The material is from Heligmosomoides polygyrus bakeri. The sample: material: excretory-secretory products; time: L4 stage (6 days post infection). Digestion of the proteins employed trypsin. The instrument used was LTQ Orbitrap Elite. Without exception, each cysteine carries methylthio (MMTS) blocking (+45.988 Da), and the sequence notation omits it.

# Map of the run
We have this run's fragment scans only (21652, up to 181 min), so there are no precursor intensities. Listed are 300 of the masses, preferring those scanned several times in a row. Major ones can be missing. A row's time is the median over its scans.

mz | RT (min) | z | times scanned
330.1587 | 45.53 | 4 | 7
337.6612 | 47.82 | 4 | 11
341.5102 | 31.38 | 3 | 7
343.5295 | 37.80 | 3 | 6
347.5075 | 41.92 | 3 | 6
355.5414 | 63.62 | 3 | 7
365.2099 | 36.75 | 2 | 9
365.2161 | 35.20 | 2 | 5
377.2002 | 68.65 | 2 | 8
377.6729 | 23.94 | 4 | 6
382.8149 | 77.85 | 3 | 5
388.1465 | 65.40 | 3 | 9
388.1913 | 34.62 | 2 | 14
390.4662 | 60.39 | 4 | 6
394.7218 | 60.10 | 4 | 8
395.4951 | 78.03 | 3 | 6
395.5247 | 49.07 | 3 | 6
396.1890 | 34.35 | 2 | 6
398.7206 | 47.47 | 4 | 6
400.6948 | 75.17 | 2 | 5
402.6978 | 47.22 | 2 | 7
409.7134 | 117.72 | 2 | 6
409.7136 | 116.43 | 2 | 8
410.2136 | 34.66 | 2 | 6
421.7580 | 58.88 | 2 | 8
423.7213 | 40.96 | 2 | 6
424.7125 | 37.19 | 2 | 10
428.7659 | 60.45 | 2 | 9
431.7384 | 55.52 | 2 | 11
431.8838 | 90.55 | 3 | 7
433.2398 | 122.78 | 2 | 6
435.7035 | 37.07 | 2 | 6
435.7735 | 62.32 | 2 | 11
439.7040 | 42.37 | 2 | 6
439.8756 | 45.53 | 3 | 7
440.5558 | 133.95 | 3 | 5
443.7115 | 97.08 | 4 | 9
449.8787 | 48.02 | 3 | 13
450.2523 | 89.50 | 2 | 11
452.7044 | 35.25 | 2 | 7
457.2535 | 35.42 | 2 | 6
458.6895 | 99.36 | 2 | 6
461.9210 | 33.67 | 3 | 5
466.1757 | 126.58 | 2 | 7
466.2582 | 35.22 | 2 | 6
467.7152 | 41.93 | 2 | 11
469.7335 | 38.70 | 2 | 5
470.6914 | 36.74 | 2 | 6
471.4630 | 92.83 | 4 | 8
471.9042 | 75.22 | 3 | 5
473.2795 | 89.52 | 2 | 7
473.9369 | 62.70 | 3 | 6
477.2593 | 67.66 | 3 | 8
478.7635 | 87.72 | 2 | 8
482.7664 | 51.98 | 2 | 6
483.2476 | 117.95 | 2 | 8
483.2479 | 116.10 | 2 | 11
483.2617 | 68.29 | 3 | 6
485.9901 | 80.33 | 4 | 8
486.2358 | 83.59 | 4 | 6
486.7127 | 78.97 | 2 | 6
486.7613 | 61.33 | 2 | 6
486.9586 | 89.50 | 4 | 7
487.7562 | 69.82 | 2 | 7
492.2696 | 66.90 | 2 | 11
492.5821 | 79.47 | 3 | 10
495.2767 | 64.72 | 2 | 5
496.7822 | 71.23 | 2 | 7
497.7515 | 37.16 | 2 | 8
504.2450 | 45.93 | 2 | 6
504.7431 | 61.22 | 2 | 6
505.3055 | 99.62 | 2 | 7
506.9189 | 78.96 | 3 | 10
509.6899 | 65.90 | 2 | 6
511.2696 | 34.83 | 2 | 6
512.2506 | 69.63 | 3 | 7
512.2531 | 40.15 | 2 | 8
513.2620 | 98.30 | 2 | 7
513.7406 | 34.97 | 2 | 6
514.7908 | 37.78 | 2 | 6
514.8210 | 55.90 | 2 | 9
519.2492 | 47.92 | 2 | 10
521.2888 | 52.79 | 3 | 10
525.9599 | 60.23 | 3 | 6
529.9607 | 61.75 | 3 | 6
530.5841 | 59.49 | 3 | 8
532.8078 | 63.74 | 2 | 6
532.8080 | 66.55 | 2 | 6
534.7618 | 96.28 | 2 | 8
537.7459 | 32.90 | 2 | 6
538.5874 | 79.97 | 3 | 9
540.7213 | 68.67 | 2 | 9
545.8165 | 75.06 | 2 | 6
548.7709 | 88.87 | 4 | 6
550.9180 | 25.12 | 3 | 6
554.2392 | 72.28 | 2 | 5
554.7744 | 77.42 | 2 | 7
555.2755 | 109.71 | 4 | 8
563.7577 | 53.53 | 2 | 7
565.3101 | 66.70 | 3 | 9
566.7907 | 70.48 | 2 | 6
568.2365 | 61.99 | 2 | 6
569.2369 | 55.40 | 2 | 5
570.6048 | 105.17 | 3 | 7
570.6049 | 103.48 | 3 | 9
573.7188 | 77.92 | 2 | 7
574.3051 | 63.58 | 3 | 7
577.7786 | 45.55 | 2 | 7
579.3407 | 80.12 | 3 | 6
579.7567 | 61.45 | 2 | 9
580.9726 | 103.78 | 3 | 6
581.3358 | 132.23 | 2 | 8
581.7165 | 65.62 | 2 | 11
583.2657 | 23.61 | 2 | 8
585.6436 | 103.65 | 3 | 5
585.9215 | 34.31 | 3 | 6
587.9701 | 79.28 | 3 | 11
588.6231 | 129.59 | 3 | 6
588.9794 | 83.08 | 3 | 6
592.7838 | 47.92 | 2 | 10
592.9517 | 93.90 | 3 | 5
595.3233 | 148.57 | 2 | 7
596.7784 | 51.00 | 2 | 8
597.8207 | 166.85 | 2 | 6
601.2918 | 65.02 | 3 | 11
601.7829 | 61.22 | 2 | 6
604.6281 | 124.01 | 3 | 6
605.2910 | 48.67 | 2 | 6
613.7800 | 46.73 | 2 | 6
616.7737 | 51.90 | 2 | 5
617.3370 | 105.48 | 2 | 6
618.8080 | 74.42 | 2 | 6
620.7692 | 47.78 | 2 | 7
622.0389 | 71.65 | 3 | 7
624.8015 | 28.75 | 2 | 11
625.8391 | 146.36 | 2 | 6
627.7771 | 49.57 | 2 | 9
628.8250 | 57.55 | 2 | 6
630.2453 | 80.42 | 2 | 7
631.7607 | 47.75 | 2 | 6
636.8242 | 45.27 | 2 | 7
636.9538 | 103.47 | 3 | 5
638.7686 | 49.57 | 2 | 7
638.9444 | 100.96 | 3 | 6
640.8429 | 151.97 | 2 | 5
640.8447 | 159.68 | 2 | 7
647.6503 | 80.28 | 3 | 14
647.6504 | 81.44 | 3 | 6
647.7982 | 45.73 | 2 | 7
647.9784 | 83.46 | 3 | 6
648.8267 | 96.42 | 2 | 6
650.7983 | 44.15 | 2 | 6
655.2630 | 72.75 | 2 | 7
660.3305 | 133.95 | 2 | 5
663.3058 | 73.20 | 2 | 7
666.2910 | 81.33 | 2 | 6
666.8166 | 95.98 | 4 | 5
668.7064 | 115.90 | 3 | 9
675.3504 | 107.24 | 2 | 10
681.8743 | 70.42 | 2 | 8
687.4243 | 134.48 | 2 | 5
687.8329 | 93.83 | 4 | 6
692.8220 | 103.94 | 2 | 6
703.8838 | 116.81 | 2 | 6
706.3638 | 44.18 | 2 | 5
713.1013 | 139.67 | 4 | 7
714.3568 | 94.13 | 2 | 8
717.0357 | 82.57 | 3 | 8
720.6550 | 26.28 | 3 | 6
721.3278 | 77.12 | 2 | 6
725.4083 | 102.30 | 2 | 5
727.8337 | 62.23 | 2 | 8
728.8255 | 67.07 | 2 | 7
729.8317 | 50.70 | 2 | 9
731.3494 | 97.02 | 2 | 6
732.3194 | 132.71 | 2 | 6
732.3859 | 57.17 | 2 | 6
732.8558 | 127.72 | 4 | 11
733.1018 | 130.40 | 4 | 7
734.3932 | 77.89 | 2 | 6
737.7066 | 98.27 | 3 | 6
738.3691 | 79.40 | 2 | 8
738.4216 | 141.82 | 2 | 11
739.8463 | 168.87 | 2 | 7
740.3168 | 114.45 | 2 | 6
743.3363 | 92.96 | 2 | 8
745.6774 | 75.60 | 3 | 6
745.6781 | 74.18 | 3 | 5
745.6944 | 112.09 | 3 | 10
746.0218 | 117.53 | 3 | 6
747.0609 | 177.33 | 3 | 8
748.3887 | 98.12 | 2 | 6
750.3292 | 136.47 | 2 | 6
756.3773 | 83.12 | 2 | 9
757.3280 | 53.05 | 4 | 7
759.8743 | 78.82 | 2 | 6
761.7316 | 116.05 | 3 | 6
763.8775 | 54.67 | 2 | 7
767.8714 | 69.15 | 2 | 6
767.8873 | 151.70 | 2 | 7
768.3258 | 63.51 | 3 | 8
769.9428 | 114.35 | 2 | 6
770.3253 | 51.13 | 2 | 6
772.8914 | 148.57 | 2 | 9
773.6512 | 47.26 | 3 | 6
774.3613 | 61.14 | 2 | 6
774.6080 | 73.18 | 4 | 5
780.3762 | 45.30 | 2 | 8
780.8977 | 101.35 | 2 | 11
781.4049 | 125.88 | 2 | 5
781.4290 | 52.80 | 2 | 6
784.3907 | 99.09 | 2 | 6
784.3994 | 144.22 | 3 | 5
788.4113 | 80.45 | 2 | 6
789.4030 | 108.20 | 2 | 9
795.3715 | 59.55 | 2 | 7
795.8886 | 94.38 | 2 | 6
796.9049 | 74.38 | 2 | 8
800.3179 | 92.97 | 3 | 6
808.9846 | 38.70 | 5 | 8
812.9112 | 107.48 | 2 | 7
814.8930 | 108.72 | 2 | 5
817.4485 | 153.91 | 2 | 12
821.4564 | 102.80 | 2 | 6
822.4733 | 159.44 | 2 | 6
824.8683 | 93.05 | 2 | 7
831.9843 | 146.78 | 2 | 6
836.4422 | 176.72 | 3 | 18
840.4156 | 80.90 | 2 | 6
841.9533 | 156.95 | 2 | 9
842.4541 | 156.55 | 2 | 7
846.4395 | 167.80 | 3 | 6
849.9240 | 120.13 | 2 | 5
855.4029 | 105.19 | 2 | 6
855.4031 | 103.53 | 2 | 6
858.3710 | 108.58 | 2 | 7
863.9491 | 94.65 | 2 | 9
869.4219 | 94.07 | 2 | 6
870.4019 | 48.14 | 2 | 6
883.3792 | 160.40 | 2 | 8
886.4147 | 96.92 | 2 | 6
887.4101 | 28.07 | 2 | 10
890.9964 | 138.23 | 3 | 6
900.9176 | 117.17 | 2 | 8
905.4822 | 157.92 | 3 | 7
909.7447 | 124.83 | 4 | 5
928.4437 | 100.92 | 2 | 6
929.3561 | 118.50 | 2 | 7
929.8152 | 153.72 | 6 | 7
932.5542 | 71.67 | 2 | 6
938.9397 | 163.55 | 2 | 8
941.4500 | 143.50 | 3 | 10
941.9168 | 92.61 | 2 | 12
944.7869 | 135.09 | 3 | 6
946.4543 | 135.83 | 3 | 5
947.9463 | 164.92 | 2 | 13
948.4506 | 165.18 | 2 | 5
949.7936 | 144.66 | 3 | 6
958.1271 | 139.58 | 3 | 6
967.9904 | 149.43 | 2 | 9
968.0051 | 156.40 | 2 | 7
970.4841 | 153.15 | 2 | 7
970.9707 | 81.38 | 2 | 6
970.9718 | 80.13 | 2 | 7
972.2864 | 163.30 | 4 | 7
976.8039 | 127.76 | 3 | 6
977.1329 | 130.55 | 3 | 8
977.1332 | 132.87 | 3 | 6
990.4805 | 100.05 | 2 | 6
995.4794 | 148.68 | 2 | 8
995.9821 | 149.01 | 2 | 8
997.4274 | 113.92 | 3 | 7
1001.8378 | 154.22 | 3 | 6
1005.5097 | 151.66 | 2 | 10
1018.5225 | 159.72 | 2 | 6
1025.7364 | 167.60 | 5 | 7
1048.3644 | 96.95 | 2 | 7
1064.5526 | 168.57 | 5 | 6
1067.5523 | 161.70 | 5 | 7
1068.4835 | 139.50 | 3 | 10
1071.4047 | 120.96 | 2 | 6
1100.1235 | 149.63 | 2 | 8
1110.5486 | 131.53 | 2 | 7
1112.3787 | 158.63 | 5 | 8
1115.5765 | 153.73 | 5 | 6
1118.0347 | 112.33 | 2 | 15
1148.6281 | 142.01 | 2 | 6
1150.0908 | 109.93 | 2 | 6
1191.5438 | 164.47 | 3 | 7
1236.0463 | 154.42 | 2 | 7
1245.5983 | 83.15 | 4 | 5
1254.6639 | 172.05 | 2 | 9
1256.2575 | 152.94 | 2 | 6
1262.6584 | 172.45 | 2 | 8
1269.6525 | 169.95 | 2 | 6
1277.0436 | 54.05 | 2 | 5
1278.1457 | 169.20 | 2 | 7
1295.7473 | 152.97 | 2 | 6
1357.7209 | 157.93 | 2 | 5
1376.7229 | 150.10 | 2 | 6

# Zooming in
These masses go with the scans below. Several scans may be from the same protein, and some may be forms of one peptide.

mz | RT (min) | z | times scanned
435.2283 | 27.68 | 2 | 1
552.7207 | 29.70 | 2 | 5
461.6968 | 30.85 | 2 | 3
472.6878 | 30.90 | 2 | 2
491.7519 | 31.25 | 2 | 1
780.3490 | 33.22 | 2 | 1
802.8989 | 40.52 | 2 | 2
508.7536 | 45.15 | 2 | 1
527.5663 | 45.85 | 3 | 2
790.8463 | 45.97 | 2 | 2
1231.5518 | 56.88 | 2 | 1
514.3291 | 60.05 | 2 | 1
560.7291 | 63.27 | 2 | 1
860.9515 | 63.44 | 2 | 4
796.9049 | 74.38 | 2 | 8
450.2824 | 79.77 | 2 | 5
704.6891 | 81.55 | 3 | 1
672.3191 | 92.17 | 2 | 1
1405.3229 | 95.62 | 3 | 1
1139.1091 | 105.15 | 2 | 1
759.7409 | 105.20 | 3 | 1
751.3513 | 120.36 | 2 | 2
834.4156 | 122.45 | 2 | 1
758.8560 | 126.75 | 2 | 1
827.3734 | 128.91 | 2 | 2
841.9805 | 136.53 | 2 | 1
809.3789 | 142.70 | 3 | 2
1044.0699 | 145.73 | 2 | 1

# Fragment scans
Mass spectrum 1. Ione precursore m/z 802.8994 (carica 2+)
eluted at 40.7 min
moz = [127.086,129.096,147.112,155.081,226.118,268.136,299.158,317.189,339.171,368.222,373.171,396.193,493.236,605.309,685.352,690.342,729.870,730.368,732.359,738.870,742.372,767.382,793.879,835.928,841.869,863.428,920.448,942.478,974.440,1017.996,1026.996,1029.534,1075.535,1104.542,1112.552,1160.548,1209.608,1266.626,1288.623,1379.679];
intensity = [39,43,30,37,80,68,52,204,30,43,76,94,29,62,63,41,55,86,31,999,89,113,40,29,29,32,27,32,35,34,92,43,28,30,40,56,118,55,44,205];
Matches:
1. AGPP[Oxidation]GPP[Oxidation]GSIGPP[Oxidation]GTP[Oxidation]GK [fair, 70%]
Protein: Col_cuticle_N domain-containing protein (HPBE_LOCUS11522, A0A183FTT2), if the peptide is right
Fragment matches:
ion	m/z
y16^2	738.870
y15	1379.679
y13	1209.608
y17^2	767.382
b5	396.193
y8	742.372
y16-NH3^2	730.368
b3	226.118
y7	685.352
y13^2	605.309
y14	1266.626
y16-H2O^2	729.870
b15	1288.623
y15^2	690.342
y12	1112.552
internal GP-CO	127.086
internal GP	155.081
y10	942.478
b10	863.428
b4	339.171
y1	147.112
b6	493.236
b11	920.448

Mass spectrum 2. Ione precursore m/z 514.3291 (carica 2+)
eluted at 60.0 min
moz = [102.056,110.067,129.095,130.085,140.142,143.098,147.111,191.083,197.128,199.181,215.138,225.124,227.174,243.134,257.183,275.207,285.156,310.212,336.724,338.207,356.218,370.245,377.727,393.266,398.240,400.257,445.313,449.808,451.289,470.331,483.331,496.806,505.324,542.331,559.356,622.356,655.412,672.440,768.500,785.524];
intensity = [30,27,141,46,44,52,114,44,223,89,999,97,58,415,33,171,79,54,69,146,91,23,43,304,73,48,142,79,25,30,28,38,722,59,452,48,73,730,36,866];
Matches:
1. EIILNGIKK [firm, 99%]
Protein: Ground-like domain-containing protein (HPBE_LOCUS11975, A0A3P8CQW0)
Fragment matches:
ion	m/z
a2	215.138
y7	785.524
y6	672.440
precursor-H2O^2	505.324
y5	559.356
b2	243.134
y7^2	393.266
y2	275.207
b3-H2O	338.207
y4	445.313
y1	147.111
b2-H2O	225.124
b3	356.218
internal II-CO	199.181
y8^2	449.808
internal LNG	285.156
y6-NH3	655.412
internal ILNG	398.240
y6^2	336.724
y5-NH3	542.331
internal II	227.174
b6-H2O	622.356
y1-NH3	130.085
y7-NH3	768.500
a1	102.056
b4-H2O	451.289

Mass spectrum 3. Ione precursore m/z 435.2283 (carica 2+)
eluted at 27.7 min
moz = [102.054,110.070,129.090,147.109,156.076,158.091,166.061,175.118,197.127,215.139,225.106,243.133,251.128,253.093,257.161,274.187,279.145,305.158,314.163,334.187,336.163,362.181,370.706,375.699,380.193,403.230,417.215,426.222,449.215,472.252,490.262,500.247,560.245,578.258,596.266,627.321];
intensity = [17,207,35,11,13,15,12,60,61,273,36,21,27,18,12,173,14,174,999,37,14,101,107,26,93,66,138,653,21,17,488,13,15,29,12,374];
Matches:
1. EIHSEVR [firm, 99%]
Protein: Ground-like domain-containing protein (HPBE_LOCUS11975, A0A3P8CQW0)
Fragment matches:
ion	m/z
y5^2	314.163
precursor-H2O^2	426.222
y4	490.262
y5	627.321
a2	215.139
imm(H)	110.070
y5-H2O^2	305.158
y2	274.187
y6^2	370.706
b3-H2O	362.181
b3	380.193
y3	403.230
y1	175.118
b5-H2O	578.258
b2	243.133
b4-H2O	449.215
y4-H2O	472.252
a1	102.054
y1-NH3	158.091
b5	596.266
y2-NH3	257.161

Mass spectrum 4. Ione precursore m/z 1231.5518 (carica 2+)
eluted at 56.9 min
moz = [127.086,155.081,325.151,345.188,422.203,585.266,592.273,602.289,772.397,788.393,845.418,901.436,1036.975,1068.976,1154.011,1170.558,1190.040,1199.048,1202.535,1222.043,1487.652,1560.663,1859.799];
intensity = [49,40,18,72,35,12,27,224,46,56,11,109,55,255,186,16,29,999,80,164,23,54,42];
Matches: unidentified

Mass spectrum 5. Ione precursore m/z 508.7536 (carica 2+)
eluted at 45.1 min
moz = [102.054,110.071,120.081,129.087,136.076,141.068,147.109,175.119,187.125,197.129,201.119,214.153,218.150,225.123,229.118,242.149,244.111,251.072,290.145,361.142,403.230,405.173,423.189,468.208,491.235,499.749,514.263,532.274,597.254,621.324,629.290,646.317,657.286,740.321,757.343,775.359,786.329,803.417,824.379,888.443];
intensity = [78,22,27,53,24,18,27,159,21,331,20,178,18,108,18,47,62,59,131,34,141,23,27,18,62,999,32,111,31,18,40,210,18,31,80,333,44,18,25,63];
Matches:
1. QLENELDR [firm, 99%]
Protein: ZP domain-containing protein (HPBE_LOCUS6193, A0A3P7Y3L6)
Fragment matches:
ion	m/z
precursor-H2O^2	499.749
y6	775.359
y5	646.317
a2	214.153
y1	175.119
y3	403.230
y2	290.145
y4	532.274
b2-NH3	225.123
y6-H2O	757.343
imm(E)	102.054
y7	888.443
b2	242.149
y5-NH3	629.290
y4-H2O	514.263
b5-NH3	597.254
b7-H2O	824.379
internal LD	229.118
b4-NH3	468.208

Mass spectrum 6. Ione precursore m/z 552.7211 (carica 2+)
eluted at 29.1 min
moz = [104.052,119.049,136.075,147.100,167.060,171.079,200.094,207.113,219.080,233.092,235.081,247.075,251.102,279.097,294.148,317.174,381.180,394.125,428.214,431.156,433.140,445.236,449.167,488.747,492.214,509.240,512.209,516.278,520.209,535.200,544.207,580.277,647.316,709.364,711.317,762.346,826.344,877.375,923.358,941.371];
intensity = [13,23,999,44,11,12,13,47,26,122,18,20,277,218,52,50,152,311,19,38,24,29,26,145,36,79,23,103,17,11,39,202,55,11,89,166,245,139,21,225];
Matches:
1. YDDMAQSM[Oxidation]K [firm, 99%]
Protein: 14_3_3 domain-containing protein (HPBE_LOCUS13761, A0A183FYM3)
Fragment matches:
ion	m/z
imm(Y)	136.075
b3	394.125
a2	251.102
y7	826.344
y8	941.371
b2	279.097
y5	580.277
y7-CH4SO	762.346
y3	381.180
y8-CH4SO	877.375
y5-CH4SO	516.278
y6	711.317
y4	509.240
y6-CH4SO	647.316
y2	294.148
precursor-NH3^2	544.207
y4-NH3	492.214
internal DM-CO	219.080
internal DDMA	433.140
y8-H2O	923.358
internal DM	247.075
imm(M)	104.052

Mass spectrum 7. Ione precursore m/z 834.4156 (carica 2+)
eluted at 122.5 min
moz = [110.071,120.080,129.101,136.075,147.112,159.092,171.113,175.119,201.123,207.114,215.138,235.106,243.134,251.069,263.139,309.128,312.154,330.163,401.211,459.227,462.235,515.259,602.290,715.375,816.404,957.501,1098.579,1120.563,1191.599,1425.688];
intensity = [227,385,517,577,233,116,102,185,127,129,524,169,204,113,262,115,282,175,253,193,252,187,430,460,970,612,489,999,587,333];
Matches:
1. EISFAYEILSNPER [firm, 99%]
Protein: J domain-containing protein (HPBE_LOCUS24743, A0A183GPX4)
Fragment matches:
ion	m/z
y9	1120.563
y8	957.501
y10	1191.599
imm(Y)	136.075
a2	215.138
y6	715.375
y5	602.290
imm(F)	120.080
y12	1425.688
b3-H2O	312.154
y3	401.211
b2	243.134
b4-H2O	459.227
y4	515.259
y1	175.119
b3	330.163
internal SF	235.106
internal SF-CO	207.114
internal IS	201.123

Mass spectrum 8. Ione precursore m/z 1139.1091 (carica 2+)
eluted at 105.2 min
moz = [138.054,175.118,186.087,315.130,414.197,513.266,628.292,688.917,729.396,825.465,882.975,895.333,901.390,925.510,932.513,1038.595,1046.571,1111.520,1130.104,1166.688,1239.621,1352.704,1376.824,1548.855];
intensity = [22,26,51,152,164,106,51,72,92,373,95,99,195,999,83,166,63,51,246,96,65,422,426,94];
Matches:
1. GQEVVDTGDPIKIPVGPETLGR [firm, 99%]
Protein: ATP synthase subunit beta (A0A8L8KAB7)
Fragment matches:
ion	m/z
y9	925.510
y13	1376.824
b13	1352.704
y16^2	825.465
precursor-H2O^2	1130.104
b9	901.390
y10	1038.595
b4	414.197
b3	315.130
b5	513.266
y11	1166.688
y17^2	882.975
y18^2	932.513
y13^2	688.917
b12	1239.621
y20^2	1046.571
b6	628.292
b11	1111.520
b2	186.087
y1	175.118

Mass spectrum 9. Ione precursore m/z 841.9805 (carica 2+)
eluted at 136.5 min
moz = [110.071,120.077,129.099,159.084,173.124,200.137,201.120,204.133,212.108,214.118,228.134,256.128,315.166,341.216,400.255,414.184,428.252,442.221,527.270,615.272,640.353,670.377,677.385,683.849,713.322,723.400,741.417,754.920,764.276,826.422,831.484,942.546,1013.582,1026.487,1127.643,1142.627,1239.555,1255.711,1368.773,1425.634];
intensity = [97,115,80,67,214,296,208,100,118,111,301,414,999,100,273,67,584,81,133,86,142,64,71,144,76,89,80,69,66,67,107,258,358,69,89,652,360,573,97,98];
Matches:
1. TVNIIEAVPNMALLGK [good, 90%]
Protein: tRNA-synt_2b domain-containing protein (A0A183GSN4)
Fragment matches:
ion	m/z
b3	315.166
y11	1142.627
b4	428.252
y12	1255.711
y10	1013.582
internal NI	228.134
a4	400.255
y9	942.546
b2	201.120
internal PNMALL	640.353
internal VN	214.118
internal NII	341.216
y2	204.133
b7-H2O	723.400
b7	741.417
internal PNMA	414.184
b6	670.377

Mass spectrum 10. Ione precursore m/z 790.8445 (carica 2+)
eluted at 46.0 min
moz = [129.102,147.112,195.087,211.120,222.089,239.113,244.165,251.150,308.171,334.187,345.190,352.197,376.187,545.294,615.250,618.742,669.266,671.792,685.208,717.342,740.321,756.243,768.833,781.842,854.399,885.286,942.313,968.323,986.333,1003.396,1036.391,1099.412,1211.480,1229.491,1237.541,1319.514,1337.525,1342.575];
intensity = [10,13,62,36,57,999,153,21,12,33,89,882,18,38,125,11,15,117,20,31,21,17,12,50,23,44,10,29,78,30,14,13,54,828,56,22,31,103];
Matches:
1. THIPECHGDAETPK [firm, 99%]
Protein: Pept_C1 domain-containing protein (HPBE_LOCUS24091, A0A183GN22)
Fragment matches:
ion	m/z
b2	239.113
b3	352.197
y11	1229.491
y2	244.165
y11^2	615.250
y12^2	671.792
y12	1342.575
internal HG	195.087
y11-H2O	1211.480
precursor-H2O^2	781.842
y5	545.294
a2	211.120
b3-H2O	334.187
b12	1337.525
y7	717.342
y9	1003.396
y8	854.399
b12-H2O	1319.514
y13^2	740.321
internal HI	251.150
internal PECHGD	685.208
b12^2	669.266
b9	1036.391
y1	147.112
b11^2	618.742
y1-H2O	129.102

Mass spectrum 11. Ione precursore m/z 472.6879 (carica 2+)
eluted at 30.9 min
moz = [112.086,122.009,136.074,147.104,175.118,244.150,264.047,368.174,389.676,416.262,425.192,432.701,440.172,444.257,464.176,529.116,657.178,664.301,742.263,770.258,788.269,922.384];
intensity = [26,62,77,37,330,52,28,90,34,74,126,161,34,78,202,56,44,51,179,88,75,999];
Matches:
1. CNNEQLR and a sodium ion in place of a proton (+21.982 Da), position not fixed by the fragments [good, 90%]
Protein: Ground-like domain-containing protein (HPBE_LOCUS11975, A0A3P8CQW0)
Fragment matches:
ion	m/z
y1	175.118
precursor-NH3^2	464.176
a6	742.263
b6	770.258
y3	416.262
a1	122.009
b4	529.116
y5-NH3	664.301
b5	657.178
y6-NH3^2	389.676
b2	264.047
imm(R-NH3)	112.086

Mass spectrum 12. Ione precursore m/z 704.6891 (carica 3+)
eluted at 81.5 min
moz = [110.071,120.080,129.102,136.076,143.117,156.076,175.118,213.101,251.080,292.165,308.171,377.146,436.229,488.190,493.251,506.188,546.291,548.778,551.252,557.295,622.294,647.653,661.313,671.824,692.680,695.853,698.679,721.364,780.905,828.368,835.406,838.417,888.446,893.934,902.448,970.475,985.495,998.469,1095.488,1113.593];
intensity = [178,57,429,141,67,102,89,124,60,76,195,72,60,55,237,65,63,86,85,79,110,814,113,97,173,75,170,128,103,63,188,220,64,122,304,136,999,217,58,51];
Matches:
1. GIHQDAVNYKPNLDELER as its M+1 isotope [firm, 99%]
Protein: EF-hand domain-containing protein (A0A183F3F5)
Fragment matches:
ion	m/z
y8	985.495
y16^3	647.653
y15^2	902.448
y8^2	493.251
y14^2	838.417
b9	998.469
b3	308.171
b8	835.406
imm(H)	110.071
precursor-NH3^3	698.679
imm(Y)	136.076
a9	970.475
b7	721.364
y15-NH3^2	893.934
y5	661.313
b6	622.294
y13^2	780.905
y1	175.118
b5	551.252
y9^2	557.295
internal YK	292.165
y11^2	695.853
a2	143.117
y7	888.446
y4	546.291
b4	436.229
y9	1113.593

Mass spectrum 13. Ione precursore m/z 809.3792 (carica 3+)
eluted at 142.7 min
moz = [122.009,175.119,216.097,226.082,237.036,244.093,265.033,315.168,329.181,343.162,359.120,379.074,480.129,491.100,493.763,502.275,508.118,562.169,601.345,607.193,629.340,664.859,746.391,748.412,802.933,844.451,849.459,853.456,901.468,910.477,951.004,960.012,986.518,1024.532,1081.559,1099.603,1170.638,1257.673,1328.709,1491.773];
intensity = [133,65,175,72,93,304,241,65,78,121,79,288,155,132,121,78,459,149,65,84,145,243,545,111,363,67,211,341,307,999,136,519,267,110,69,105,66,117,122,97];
Matches:
1. CDNEVNTLYASALHTFVNNVR [firm, 99%]
Protein: FAD_binding_3 domain-containing protein (HPBE_LOCUS4732, A0A183FED7)
Fragment matches:
ion	m/z
y16^2	910.477
y13^2	746.391
y17^2	960.012
b4	508.118
y14^2	802.933
y15^2	853.456
y16-H2O^2	901.468
internal NE	244.093
b3	379.074
y8	986.518
y12^2	664.859
b2	265.033
y7	849.459
internal NT	216.097
y11^2	629.340
y17-H2O^2	951.004
a1	122.009
y12	1328.709
y8^2	493.763
internal NEV	343.162
y11	1257.673
y6	748.412
y18^2	1024.532
y9	1099.603
y13	1491.773
a2	237.036
internal DNE	359.120
internal NTL	329.181
y4	502.275
internal NE-H2O	226.082
y19^2	1081.559
y15-H2O^2	844.451
y10	1170.638
y1	175.119
y5	601.345
internal VNT	315.168

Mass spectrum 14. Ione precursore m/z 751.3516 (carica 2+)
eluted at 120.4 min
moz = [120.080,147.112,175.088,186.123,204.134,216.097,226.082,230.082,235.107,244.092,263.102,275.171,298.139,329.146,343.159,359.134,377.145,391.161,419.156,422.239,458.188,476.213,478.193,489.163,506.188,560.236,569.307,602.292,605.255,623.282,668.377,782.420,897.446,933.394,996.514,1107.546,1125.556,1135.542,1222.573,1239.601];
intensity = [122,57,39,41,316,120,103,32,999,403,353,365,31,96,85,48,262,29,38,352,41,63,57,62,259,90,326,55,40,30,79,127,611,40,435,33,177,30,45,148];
Matches:
1. DFNEVDNVFFAGK [firm, 99%]
Protein: GOLD domain-containing protein (HPBE_LOCUS4166, A0A183FD81)
Fragment matches:
ion	m/z
a2	235.107
y8	897.446
y9	996.514
internal NE	244.092
y3	275.171
b2	263.102
y4	422.239
y5	569.307
y2	204.134
b3	377.145
b4	506.188
y10	1125.556
y11	1239.601
y7	782.420
imm(F)	120.080
internal NE-CO	216.097
internal NE-H2O	226.082
internal VDN	329.146
internal NEV	343.159
y6	668.377
internal DNVF	476.213
b4-NH3	489.163
a4	478.193
y1	147.112
b3-H2O	359.134
y11-NH3	1222.573
y2-H2O	186.123
internal NEVD	458.188
b8	933.394
b5	605.255
y10-H2O	1107.546
internal FNE	391.161

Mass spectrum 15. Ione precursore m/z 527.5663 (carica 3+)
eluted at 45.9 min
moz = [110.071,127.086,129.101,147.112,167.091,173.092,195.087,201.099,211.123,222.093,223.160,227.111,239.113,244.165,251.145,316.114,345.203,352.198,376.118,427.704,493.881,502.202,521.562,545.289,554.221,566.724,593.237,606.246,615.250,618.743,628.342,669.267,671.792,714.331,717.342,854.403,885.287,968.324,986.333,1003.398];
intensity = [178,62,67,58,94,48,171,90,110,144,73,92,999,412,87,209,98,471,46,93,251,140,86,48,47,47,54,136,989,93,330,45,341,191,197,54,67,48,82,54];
Same neutral mass as scan 10, in a different charge state and at about the same time. Shared peaks include scan 10's y1, y2, y5, y7, y8, y9, y11^2 and y12^2.
Matches:
1. THIPECHGDAETPK [firm, 99%]
Protein: Pept_C1 domain-containing protein (HPBE_LOCUS24091, A0A183GN22)
Fragment matches:
ion	m/z
b2	239.113
y11^2	615.250
b3	352.198
y2	244.165
y12^2	671.792
y13^3	493.881
internal DAE	316.114
y7	717.342
imm(H)	110.071
internal HG	195.087
y9^2	502.202
y11-H2O^2	606.246
internal HG-CO	167.091
b11^2	618.743
y8^2	427.704
precursor-H2O^3	521.562
y1-H2O	129.101
y1	147.112
y9	1003.398
y8	854.403
y5	545.289
y10^2	566.724
b10^2	554.221
b12^2	669.267

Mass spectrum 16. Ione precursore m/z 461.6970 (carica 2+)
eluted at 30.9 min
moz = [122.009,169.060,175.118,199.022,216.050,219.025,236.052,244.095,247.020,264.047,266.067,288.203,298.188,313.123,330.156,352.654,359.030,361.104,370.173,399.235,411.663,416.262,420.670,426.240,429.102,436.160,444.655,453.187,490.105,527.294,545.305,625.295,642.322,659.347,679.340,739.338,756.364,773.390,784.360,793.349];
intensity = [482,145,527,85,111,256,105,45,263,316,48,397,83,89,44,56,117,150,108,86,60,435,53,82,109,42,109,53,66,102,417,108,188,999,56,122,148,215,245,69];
Compared with scan 11, this peptide measures about 21.98 Da lighter. Shared peaks include that scan's b2, y1 and y3.
Matches:
1. CNNEQLR [firm, 99%]
Protein: Ground-like domain-containing protein (HPBE_LOCUS11975, A0A3P8CQW0)
Fragment matches:
ion	m/z
y5	659.347
y1	175.118
a1	122.009
y3	416.262
y4	545.305
y2	288.203
b2	264.047
b2-NH3	247.020
y6	773.390
y5-NH3	642.322
y6-NH3	756.364
a2	236.052
y4-H2O	527.294
y3-NH3	399.235
b4-NH3	490.105
precursor-NH3^2	453.187
internal NE	244.095

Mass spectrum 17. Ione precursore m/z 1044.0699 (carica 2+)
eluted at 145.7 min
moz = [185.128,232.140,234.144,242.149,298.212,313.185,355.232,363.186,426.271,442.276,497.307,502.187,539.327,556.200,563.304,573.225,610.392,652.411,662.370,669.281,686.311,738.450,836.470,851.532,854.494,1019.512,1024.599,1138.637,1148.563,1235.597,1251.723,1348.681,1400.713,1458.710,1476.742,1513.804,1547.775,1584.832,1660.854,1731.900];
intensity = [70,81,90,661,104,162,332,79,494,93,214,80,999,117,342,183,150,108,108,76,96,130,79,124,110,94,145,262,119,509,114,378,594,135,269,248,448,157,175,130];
Matches:
1. IQIALAQLSEDELVSLESK as its M+1 isotope [firm, 99%]
Protein: tRNA-synt_2b domain-containing protein (A0A183GSN4)
Fragment matches:
ion	m/z
b2	242.149
y11	1235.597
b4	426.271
y14	1547.775
y12	1348.681
y5	563.304
b3	355.232
y13	1476.742
y15	1660.854
internal QIA	313.185
b6	610.392
b7	738.450
y16	1731.900
b8	851.532
y10	1148.563
y6	662.370
internal IAL	298.212
y9	1019.512
y2	234.144
y3	363.186
internal IA	185.128

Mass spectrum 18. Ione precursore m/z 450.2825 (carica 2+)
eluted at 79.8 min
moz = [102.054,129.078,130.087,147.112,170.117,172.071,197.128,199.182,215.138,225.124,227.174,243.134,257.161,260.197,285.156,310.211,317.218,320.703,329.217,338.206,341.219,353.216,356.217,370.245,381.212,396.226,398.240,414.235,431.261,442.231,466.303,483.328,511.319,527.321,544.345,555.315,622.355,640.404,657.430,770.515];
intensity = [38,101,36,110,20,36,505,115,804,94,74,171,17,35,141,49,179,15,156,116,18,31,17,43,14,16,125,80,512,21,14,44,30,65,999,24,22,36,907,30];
Relative to scan 2, the neutral mass is about 128.09 Da lighter. Recurring here: scan 2's b2, b3 and y1. Moved by the same mass, divided by the ion's charge: scan 2's y4 to 317.218 (y3 here), y5 to 431.261 (y4 here), y6 to 544.345 (y5 here), y7 to 657.430 (y6 here), y7^2 to 329.217 (y6^2 here).
Matches:
1. EIILNGIK [firm, 99%]
Protein: Ground-like domain-containing protein (HPBE_LOCUS11975, A0A3P8CQW0)
Fragment matches:
ion	m/z
y5	544.345
y6	657.430
a2	215.138
y4	431.261
y3	317.218
b2	243.134
y6^2	329.217
internal LNG	285.156
internal ILNG	398.240
b3-H2O	338.206
internal II-CO	199.182
y1	147.112
b2-H2O	225.124
y4-NH3	414.235
internal II	227.174
y5-NH3	527.321
a1	102.054
internal NG	172.071
y1-NH3	130.087
y6-NH3	640.404
y2	260.197
y7	770.515
b6-H2O	622.355
internal ILN	341.219
b3	356.217
y6-NH3^2	320.703

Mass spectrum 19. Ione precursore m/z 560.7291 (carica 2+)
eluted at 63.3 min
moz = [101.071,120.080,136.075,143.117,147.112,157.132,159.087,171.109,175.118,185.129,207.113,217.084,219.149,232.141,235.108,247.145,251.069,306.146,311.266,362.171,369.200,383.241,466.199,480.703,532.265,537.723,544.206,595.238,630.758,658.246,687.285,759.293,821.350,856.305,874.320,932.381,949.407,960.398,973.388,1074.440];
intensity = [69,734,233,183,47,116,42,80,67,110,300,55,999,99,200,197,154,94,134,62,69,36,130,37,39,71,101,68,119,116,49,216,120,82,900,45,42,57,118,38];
Matches:
1. FVDTNGCYR [firm, 99%]
Protein: Secreted protein (HPBE_LOCUS10409, A0A183FRF5)
Fragment matches:
ion	m/z
a2	219.149
y7	874.320
imm(F)	120.080
imm(Y)	136.075
y6	759.293
b2	247.145
y8	973.388
y5	658.246
y4	544.206
y7-H2O	856.305
y1	175.118
b3	362.171
internal DT	217.084

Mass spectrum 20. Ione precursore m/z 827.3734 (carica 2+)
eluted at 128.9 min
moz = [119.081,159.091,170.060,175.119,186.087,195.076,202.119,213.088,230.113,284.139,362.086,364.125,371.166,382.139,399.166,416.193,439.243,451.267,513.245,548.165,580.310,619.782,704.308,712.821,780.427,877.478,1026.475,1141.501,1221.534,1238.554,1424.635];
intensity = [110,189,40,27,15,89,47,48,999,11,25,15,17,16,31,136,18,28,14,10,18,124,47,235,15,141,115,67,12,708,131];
Matches:
1. TQWPDCPSLEYIR [firm, 99%]
Protein: Pept_C1 domain-containing protein (HPBE_LOCUS24091, A0A183GN22)
Fragment matches:
ion	m/z
b2	230.113
y10	1238.554
y11^2	712.821
imm(W)	159.091
y7	877.478
b3	416.193
y11	1424.635
y10^2	619.782
y8	1026.475
y9	1141.501
b2-NH3	213.088
y11-NH3^2	704.308
a2	202.119
b3-NH3	399.166
y3	451.267
y1	175.119
internal PDC	362.086
y7^2	439.243
y4	580.310
y6	780.427
b4	513.245
y10-NH3	1221.534
internal WP	284.139
internal WPDC	548.165

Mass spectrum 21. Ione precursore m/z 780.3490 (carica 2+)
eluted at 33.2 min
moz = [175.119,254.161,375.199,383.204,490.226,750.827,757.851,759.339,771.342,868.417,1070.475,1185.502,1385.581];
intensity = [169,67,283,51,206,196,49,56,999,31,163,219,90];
Matches:
1. RPENEELSDDAER [good, 95%]
Protein: CAP-Gly domain-containing protein (HPBE_LOCUS15800, A0A3P8E5V0)
Fragment matches:
ion	m/z
precursor-H2O^2	771.342
y3	375.199
b10	1185.502
y4	490.226
y1	175.119
b9	1070.475
b12	1385.581
b2	254.161
b3	383.204
b7	868.417

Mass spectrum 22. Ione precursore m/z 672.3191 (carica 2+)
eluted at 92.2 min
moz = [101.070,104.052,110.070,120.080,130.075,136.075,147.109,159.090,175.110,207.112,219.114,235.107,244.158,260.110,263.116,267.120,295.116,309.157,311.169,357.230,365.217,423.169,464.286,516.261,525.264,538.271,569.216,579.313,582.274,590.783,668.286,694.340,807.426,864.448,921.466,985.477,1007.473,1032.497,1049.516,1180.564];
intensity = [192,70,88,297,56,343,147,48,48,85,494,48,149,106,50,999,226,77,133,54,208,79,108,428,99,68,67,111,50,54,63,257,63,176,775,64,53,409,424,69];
Matches:
1. YMQGGIDDVFAK [firm, 99%]
Protein: ATP synthase subunit beta (A0A8L8KAB7)
Fragment matches:
ion	m/z
a2	267.120
y9	921.466
internal FA	219.114
y10-H2O^2	516.261
y10	1049.516
y10-NH3	1032.497
imm(Y)	136.075
imm(F)	120.080
y6	694.340
y3	365.217
imm(Q)	101.070
y8	864.448
y5	579.313
y4	464.286
y10^2	525.264
b3	423.169
imm(M)	104.052
y11	1180.564
y7	807.426
y11^2	590.783
y11-NH3^2	582.274

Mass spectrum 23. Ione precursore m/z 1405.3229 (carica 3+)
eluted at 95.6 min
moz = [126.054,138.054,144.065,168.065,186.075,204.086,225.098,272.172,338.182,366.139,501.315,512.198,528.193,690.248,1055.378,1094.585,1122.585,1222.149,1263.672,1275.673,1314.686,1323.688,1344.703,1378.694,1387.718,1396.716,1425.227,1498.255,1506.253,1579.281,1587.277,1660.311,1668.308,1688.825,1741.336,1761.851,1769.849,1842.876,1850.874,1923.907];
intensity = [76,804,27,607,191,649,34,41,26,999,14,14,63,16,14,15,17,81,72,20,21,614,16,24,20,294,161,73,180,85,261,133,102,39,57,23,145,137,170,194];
Matches:
1. SHIASGTGGQIIN[Glycan:HexNAc4Hex5Fuc1]LTSEYITKPR as its M+2 isotope [good, 90%]
Protein: FAD_binding_3 domain-containing protein (HPBE_LOCUS4732, A0A183FED7)
Fragment matches:
ion	m/z
HexHexNAc oxonium	366.139
HexNAc fragment oxonium	138.054
HexNAc oxonium	204.086
Y1^2	1323.688
HexNAc-2H2O oxonium	168.065
Y1+Fuc^2	1396.716
Y4^2	1587.277
HexNAc-H2O oxonium	186.075
Y3^2	1506.253
Y2^2	1425.227
Y5^2	1668.308
Y0^2	1222.149
Y2+Fuc^2	1498.255
Hex2HexNAc oxonium	528.193
y2	272.172
b2	225.098
HexNAc fragment oxonium	144.065
b3	338.182
b12	1122.585
y9	1094.585
y4	501.315
HexHexNAcFuc oxonium	512.198

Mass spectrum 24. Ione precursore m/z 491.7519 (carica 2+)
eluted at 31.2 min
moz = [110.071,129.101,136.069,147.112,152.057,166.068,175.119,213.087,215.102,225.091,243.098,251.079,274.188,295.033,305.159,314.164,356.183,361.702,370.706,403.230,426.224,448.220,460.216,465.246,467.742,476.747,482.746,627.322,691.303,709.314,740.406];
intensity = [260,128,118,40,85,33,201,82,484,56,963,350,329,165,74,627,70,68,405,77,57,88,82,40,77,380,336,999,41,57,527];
Against scan 3, the neutral mass is about 113.05 Da heavier. Recurring here: scan 3's y1, y2, y3, y5, y5^2 and y6^2. Moved by the same mass: scan 3's b2 to 356.183 (b3 here), b5 to 709.314 (b6 here).
Matches:
1. [Delta:H(2)C(2)]-SEIHSEVR [good, 85%]
Protein: Ground-like domain-containing protein (HPBE_LOCUS11975, A0A3P8CQW0)
Fragment matches:
ion	m/z
y5	627.322
b2	243.098
y5^2	314.164
y6	740.406
a2	215.102
y6^2	370.706
precursor-H2O^2	482.746
y2	274.188
imm(H)	110.071
y1	175.119
y3	403.230
y5-H2O^2	305.159
b3	356.183
y6-H2O^2	361.702
y7-H2O^2	426.224
b6	709.314
b6-H2O	691.303

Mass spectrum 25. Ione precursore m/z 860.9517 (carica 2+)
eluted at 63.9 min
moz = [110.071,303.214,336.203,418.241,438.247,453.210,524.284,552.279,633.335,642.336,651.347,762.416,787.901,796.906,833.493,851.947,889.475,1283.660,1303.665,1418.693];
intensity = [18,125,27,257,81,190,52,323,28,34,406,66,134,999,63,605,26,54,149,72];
Matches:
1. [Gln->pyro-Glu]-QAVRPPAEIVGSDDRK [good, 90%]
Protein: Ground-like domain-containing protein (HPBE_LOCUS11975, A0A3P8CQW0)
Fragment matches:
ion	m/z
precursor-H2O^2	851.947
y3	418.241
b13	1303.665
b15^2	787.901
y2	303.214
b4	438.247
b14	1418.693
y12	1283.660
y12^2	642.336
y12-H2O^2	633.335
y8	889.475

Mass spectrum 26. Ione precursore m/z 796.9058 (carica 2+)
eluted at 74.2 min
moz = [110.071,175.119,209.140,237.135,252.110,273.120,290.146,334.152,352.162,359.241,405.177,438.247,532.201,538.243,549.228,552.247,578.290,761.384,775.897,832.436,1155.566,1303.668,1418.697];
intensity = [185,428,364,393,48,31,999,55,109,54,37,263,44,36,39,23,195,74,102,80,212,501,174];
Against scan 25, this peptide measures about 128.09 Da lighter. Recurring here: that scan's b4, b13 and b14. Moved by the same mass, divided by the ion's charge: scan 25's y2 to 175.119 (y1 here), y3 to 290.146 (y2 here), y8 to 761.384 (y7 here), y12 to 1155.566 (y11 here), y12^2 to 578.290 (y11^2 here).
Matches:
1. [Gln->pyro-Glu]-QAVRPPAEIVGSDDR [good, 90%]
Protein: Ground-like domain-containing protein (HPBE_LOCUS11975, A0A3P8CQW0)
Fragment matches:
ion	m/z
y2	290.146
b13	1303.668
y1	175.119
b4	438.247
y11	1155.566
y11^2	578.290
b14	1418.697
b8	832.436
y7	761.384
y5-NH3	532.201
y5	549.228
y3	405.177
y2-NH3	273.120

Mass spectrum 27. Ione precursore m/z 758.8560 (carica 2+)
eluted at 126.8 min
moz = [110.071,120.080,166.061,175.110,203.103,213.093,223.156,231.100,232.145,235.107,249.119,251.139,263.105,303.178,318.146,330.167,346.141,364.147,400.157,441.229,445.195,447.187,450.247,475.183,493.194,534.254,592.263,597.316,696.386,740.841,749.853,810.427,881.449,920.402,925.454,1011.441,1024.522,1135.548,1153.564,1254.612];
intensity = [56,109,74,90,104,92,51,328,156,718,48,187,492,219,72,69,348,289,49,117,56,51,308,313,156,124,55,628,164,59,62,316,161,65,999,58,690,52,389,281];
Matches:
1. DFTEVDNVFFAGR [firm, 99%]
Protein: DUF5104 domain-containing protein (HPBE_LOCUS24604, A0A183GPI6)
Fragment matches:
ion	m/z
y8	925.454
a2	235.107
y9	1024.522
y5	597.316
b2	263.105
y10	1153.564
b3-H2O	346.141
y7	810.427
b4-H2O	475.183
y4	450.247
b3	364.147
y11	1254.612
y3	303.178
y6	696.386
b4	493.194
imm(F)	120.080
internal TEV	330.167
b8	920.402
precursor-H2O^2	749.853
internal TEVD	445.195
b5	592.263
y10-H2O	1135.548

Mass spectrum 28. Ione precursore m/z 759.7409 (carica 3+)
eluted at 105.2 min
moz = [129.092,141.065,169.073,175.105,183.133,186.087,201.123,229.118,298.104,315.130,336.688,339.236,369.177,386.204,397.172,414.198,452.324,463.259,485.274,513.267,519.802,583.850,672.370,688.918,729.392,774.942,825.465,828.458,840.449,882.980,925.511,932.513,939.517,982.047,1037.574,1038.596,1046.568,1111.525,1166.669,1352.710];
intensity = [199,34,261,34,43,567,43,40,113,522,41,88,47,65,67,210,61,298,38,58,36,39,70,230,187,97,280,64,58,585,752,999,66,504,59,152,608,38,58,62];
The same neutral mass as scan 8, in a different charge state and at about the same time. The peaks in common include scan 8's b13, y9, y10, y13^2, y16^2, y17^2, y18^2 and y20^2.
Matches:
1. GQEVVDTGDPIKIPVGPETLGR [firm, 99%]
Protein: ATP synthase subunit beta (A0A8L8KAB7)
Fragment matches:
ion	m/z
y18^2	932.513
y9	925.511
y20^2	1046.568
y17^2	882.980
b2	186.087
b3	315.130
y19^2	982.047
y9^2	463.259
y16^2	825.465
y13^2	688.918
b4	414.198
y7	729.392
y10	1038.596
b3-NH3	298.104
y15^2	774.942
internal PIK	339.236
y6	672.370
b4-NH3	397.172
a4	386.204
y8	828.458
b13	1352.710
internal PIKI	452.324
b5	513.267
internal EV-CO	201.123
y6^2	336.688
internal EV	229.118
y11^2	583.850
a5	485.274
b11	1111.525
y10^2	519.802

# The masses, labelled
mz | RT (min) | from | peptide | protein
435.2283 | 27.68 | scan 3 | EIHSEVR | Ground-like domain-containing protein (A0A3P8CQW0)
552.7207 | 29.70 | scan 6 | YDDMAQSM[Oxidation]K | 14_3_3 domain-containing protein (A0A183FYM3)
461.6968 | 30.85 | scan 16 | CNNEQLR | Ground-like domain-containing protein (A0A3P8CQW0)
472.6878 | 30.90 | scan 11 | CNNEQLR with a sodium ion in place of a proton (+21.982 Da); the site is not settled | Ground-like domain-containing protein (A0A3P8CQW0)
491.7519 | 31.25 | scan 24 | [Delta:H(2)C(2)]-SEIHSEVR | Ground-like domain-containing protein (A0A3P8CQW0)
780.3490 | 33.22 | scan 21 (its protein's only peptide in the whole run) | RPENEELSDDAER | CAP-Gly domain-containing protein (A0A3P8E5V0) (rests on one peptide)
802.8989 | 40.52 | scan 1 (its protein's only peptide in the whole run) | AGPP[Oxidation]GPP[Oxidation]GSIGPP[Oxidation]GTP[Oxidation]GK (uncertain) | Col_cuticle_N domain-containing protein (A0A183FTT2), if the peptide is right (rests on one peptide)
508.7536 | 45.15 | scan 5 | QLENELDR | ZP domain-containing protein (A0A3P7Y3L6)
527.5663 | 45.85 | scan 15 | THIPECHGDAETPK | Pept_C1 domain-containing protein (A0A183GN22)
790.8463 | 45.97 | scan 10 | THIPECHGDAETPK | Pept_C1 domain-containing protein (A0A183GN22)
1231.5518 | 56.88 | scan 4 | unknown | -
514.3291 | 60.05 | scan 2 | EIILNGIKK | Ground-like domain-containing protein (A0A3P8CQW0)
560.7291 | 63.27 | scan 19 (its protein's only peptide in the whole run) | FVDTNGCYR | Secreted protein (A0A183FRF5) (rests on one peptide)
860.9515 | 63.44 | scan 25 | [Gln->pyro-Glu]-QAVRPPAEIVGSDDRK | Ground-like domain-containing protein (A0A3P8CQW0)
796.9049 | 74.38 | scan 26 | [Gln->pyro-Glu]-QAVRPPAEIVGSDDR | Ground-like domain-containing protein (A0A3P8CQW0)
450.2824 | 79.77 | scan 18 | EIILNGIK | Ground-like domain-containing protein (A0A3P8CQW0)
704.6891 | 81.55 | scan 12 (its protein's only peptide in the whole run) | GIHQDAVNYKPNLDELER as its M+1 isotope | EF-hand domain-containing protein (A0A183F3F5) (rests on one peptide)
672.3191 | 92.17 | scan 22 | YMQGGIDDVFAK | ATP synthase subunit beta (A0A8L8KAB7)
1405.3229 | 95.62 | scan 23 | SHIASGTGGQIIN[Glycan:HexNAc4Hex5Fuc1]LTSEYITKPR as its M+2 isotope | FAD_binding_3 domain-containing protein (A0A183FED7)
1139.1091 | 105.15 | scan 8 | GQEVVDTGDPIKIPVGPETLGR | ATP synthase subunit beta (A0A8L8KAB7)
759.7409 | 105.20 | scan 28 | GQEVVDTGDPIKIPVGPETLGR | ATP synthase subunit beta (A0A8L8KAB7)
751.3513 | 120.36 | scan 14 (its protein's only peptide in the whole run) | DFNEVDNVFFAGK | GOLD domain-containing protein (A0A183FD81) (rests on one peptide)
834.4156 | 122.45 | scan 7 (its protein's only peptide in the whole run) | EISFAYEILSNPER | J domain-containing protein (A0A183GPX4) (rests on one peptide)
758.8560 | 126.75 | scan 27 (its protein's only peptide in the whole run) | DFTEVDNVFFAGR | DUF5104 domain-containing protein (A0A183GPI6) (rests on one peptide)
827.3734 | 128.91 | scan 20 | TQWPDCPSLEYIR | Pept_C1 domain-containing protein (A0A183GN22)
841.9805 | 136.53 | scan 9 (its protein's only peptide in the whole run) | TVNIIEAVPNMALLGK | tRNA-synt_2b domain-containing protein (A0A183GSN4) (rests on one peptide)
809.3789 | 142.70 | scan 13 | CDNEVNTLYASALHTFVNNVR | FAD_binding_3 domain-containing protein (A0A183FED7)
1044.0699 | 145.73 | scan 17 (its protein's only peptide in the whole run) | IQIALAQLSEDELVSLESK as its M+1 isotope | tRNA-synt_2b domain-containing protein (A0A183GSN4) (rests on one peptide)

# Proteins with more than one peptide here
- Scans 2, 3, 11, 16, 18, 24, 25 and 26: 7 peptides of Ground-like domain-containing protein (HPBE_LOCUS11975, A0A3P8CQW0). These scans cover residues 63-94 and 101-108 of its 149 residues.
- Scans 8, 22 and 28: 2 peptides of ATP synthase subunit beta (A0A8L8KAB7). These scans cover residues 89-110 and 475-486 of its 495 residues.
- Scans 9 and 17: 2 peptides of tRNA-synt_2b domain-containing protein (A0A183GSN4). These scans cover residues 176-191 and 200-218 of its 291 residues.
- Scans 10, 15 and 20: 2 peptides of Pept_C1 domain-containing protein (HPBE_LOCUS24091, A0A183GN22). These scans cover residues 103-115 and 246-259 of its 328 residues.
- Scans 13 and 23: 2 peptides of FAD_binding_3 domain-containing protein (HPBE_LOCUS4732, A0A183FED7). These scans cover residues 68-111 of its 183 residues.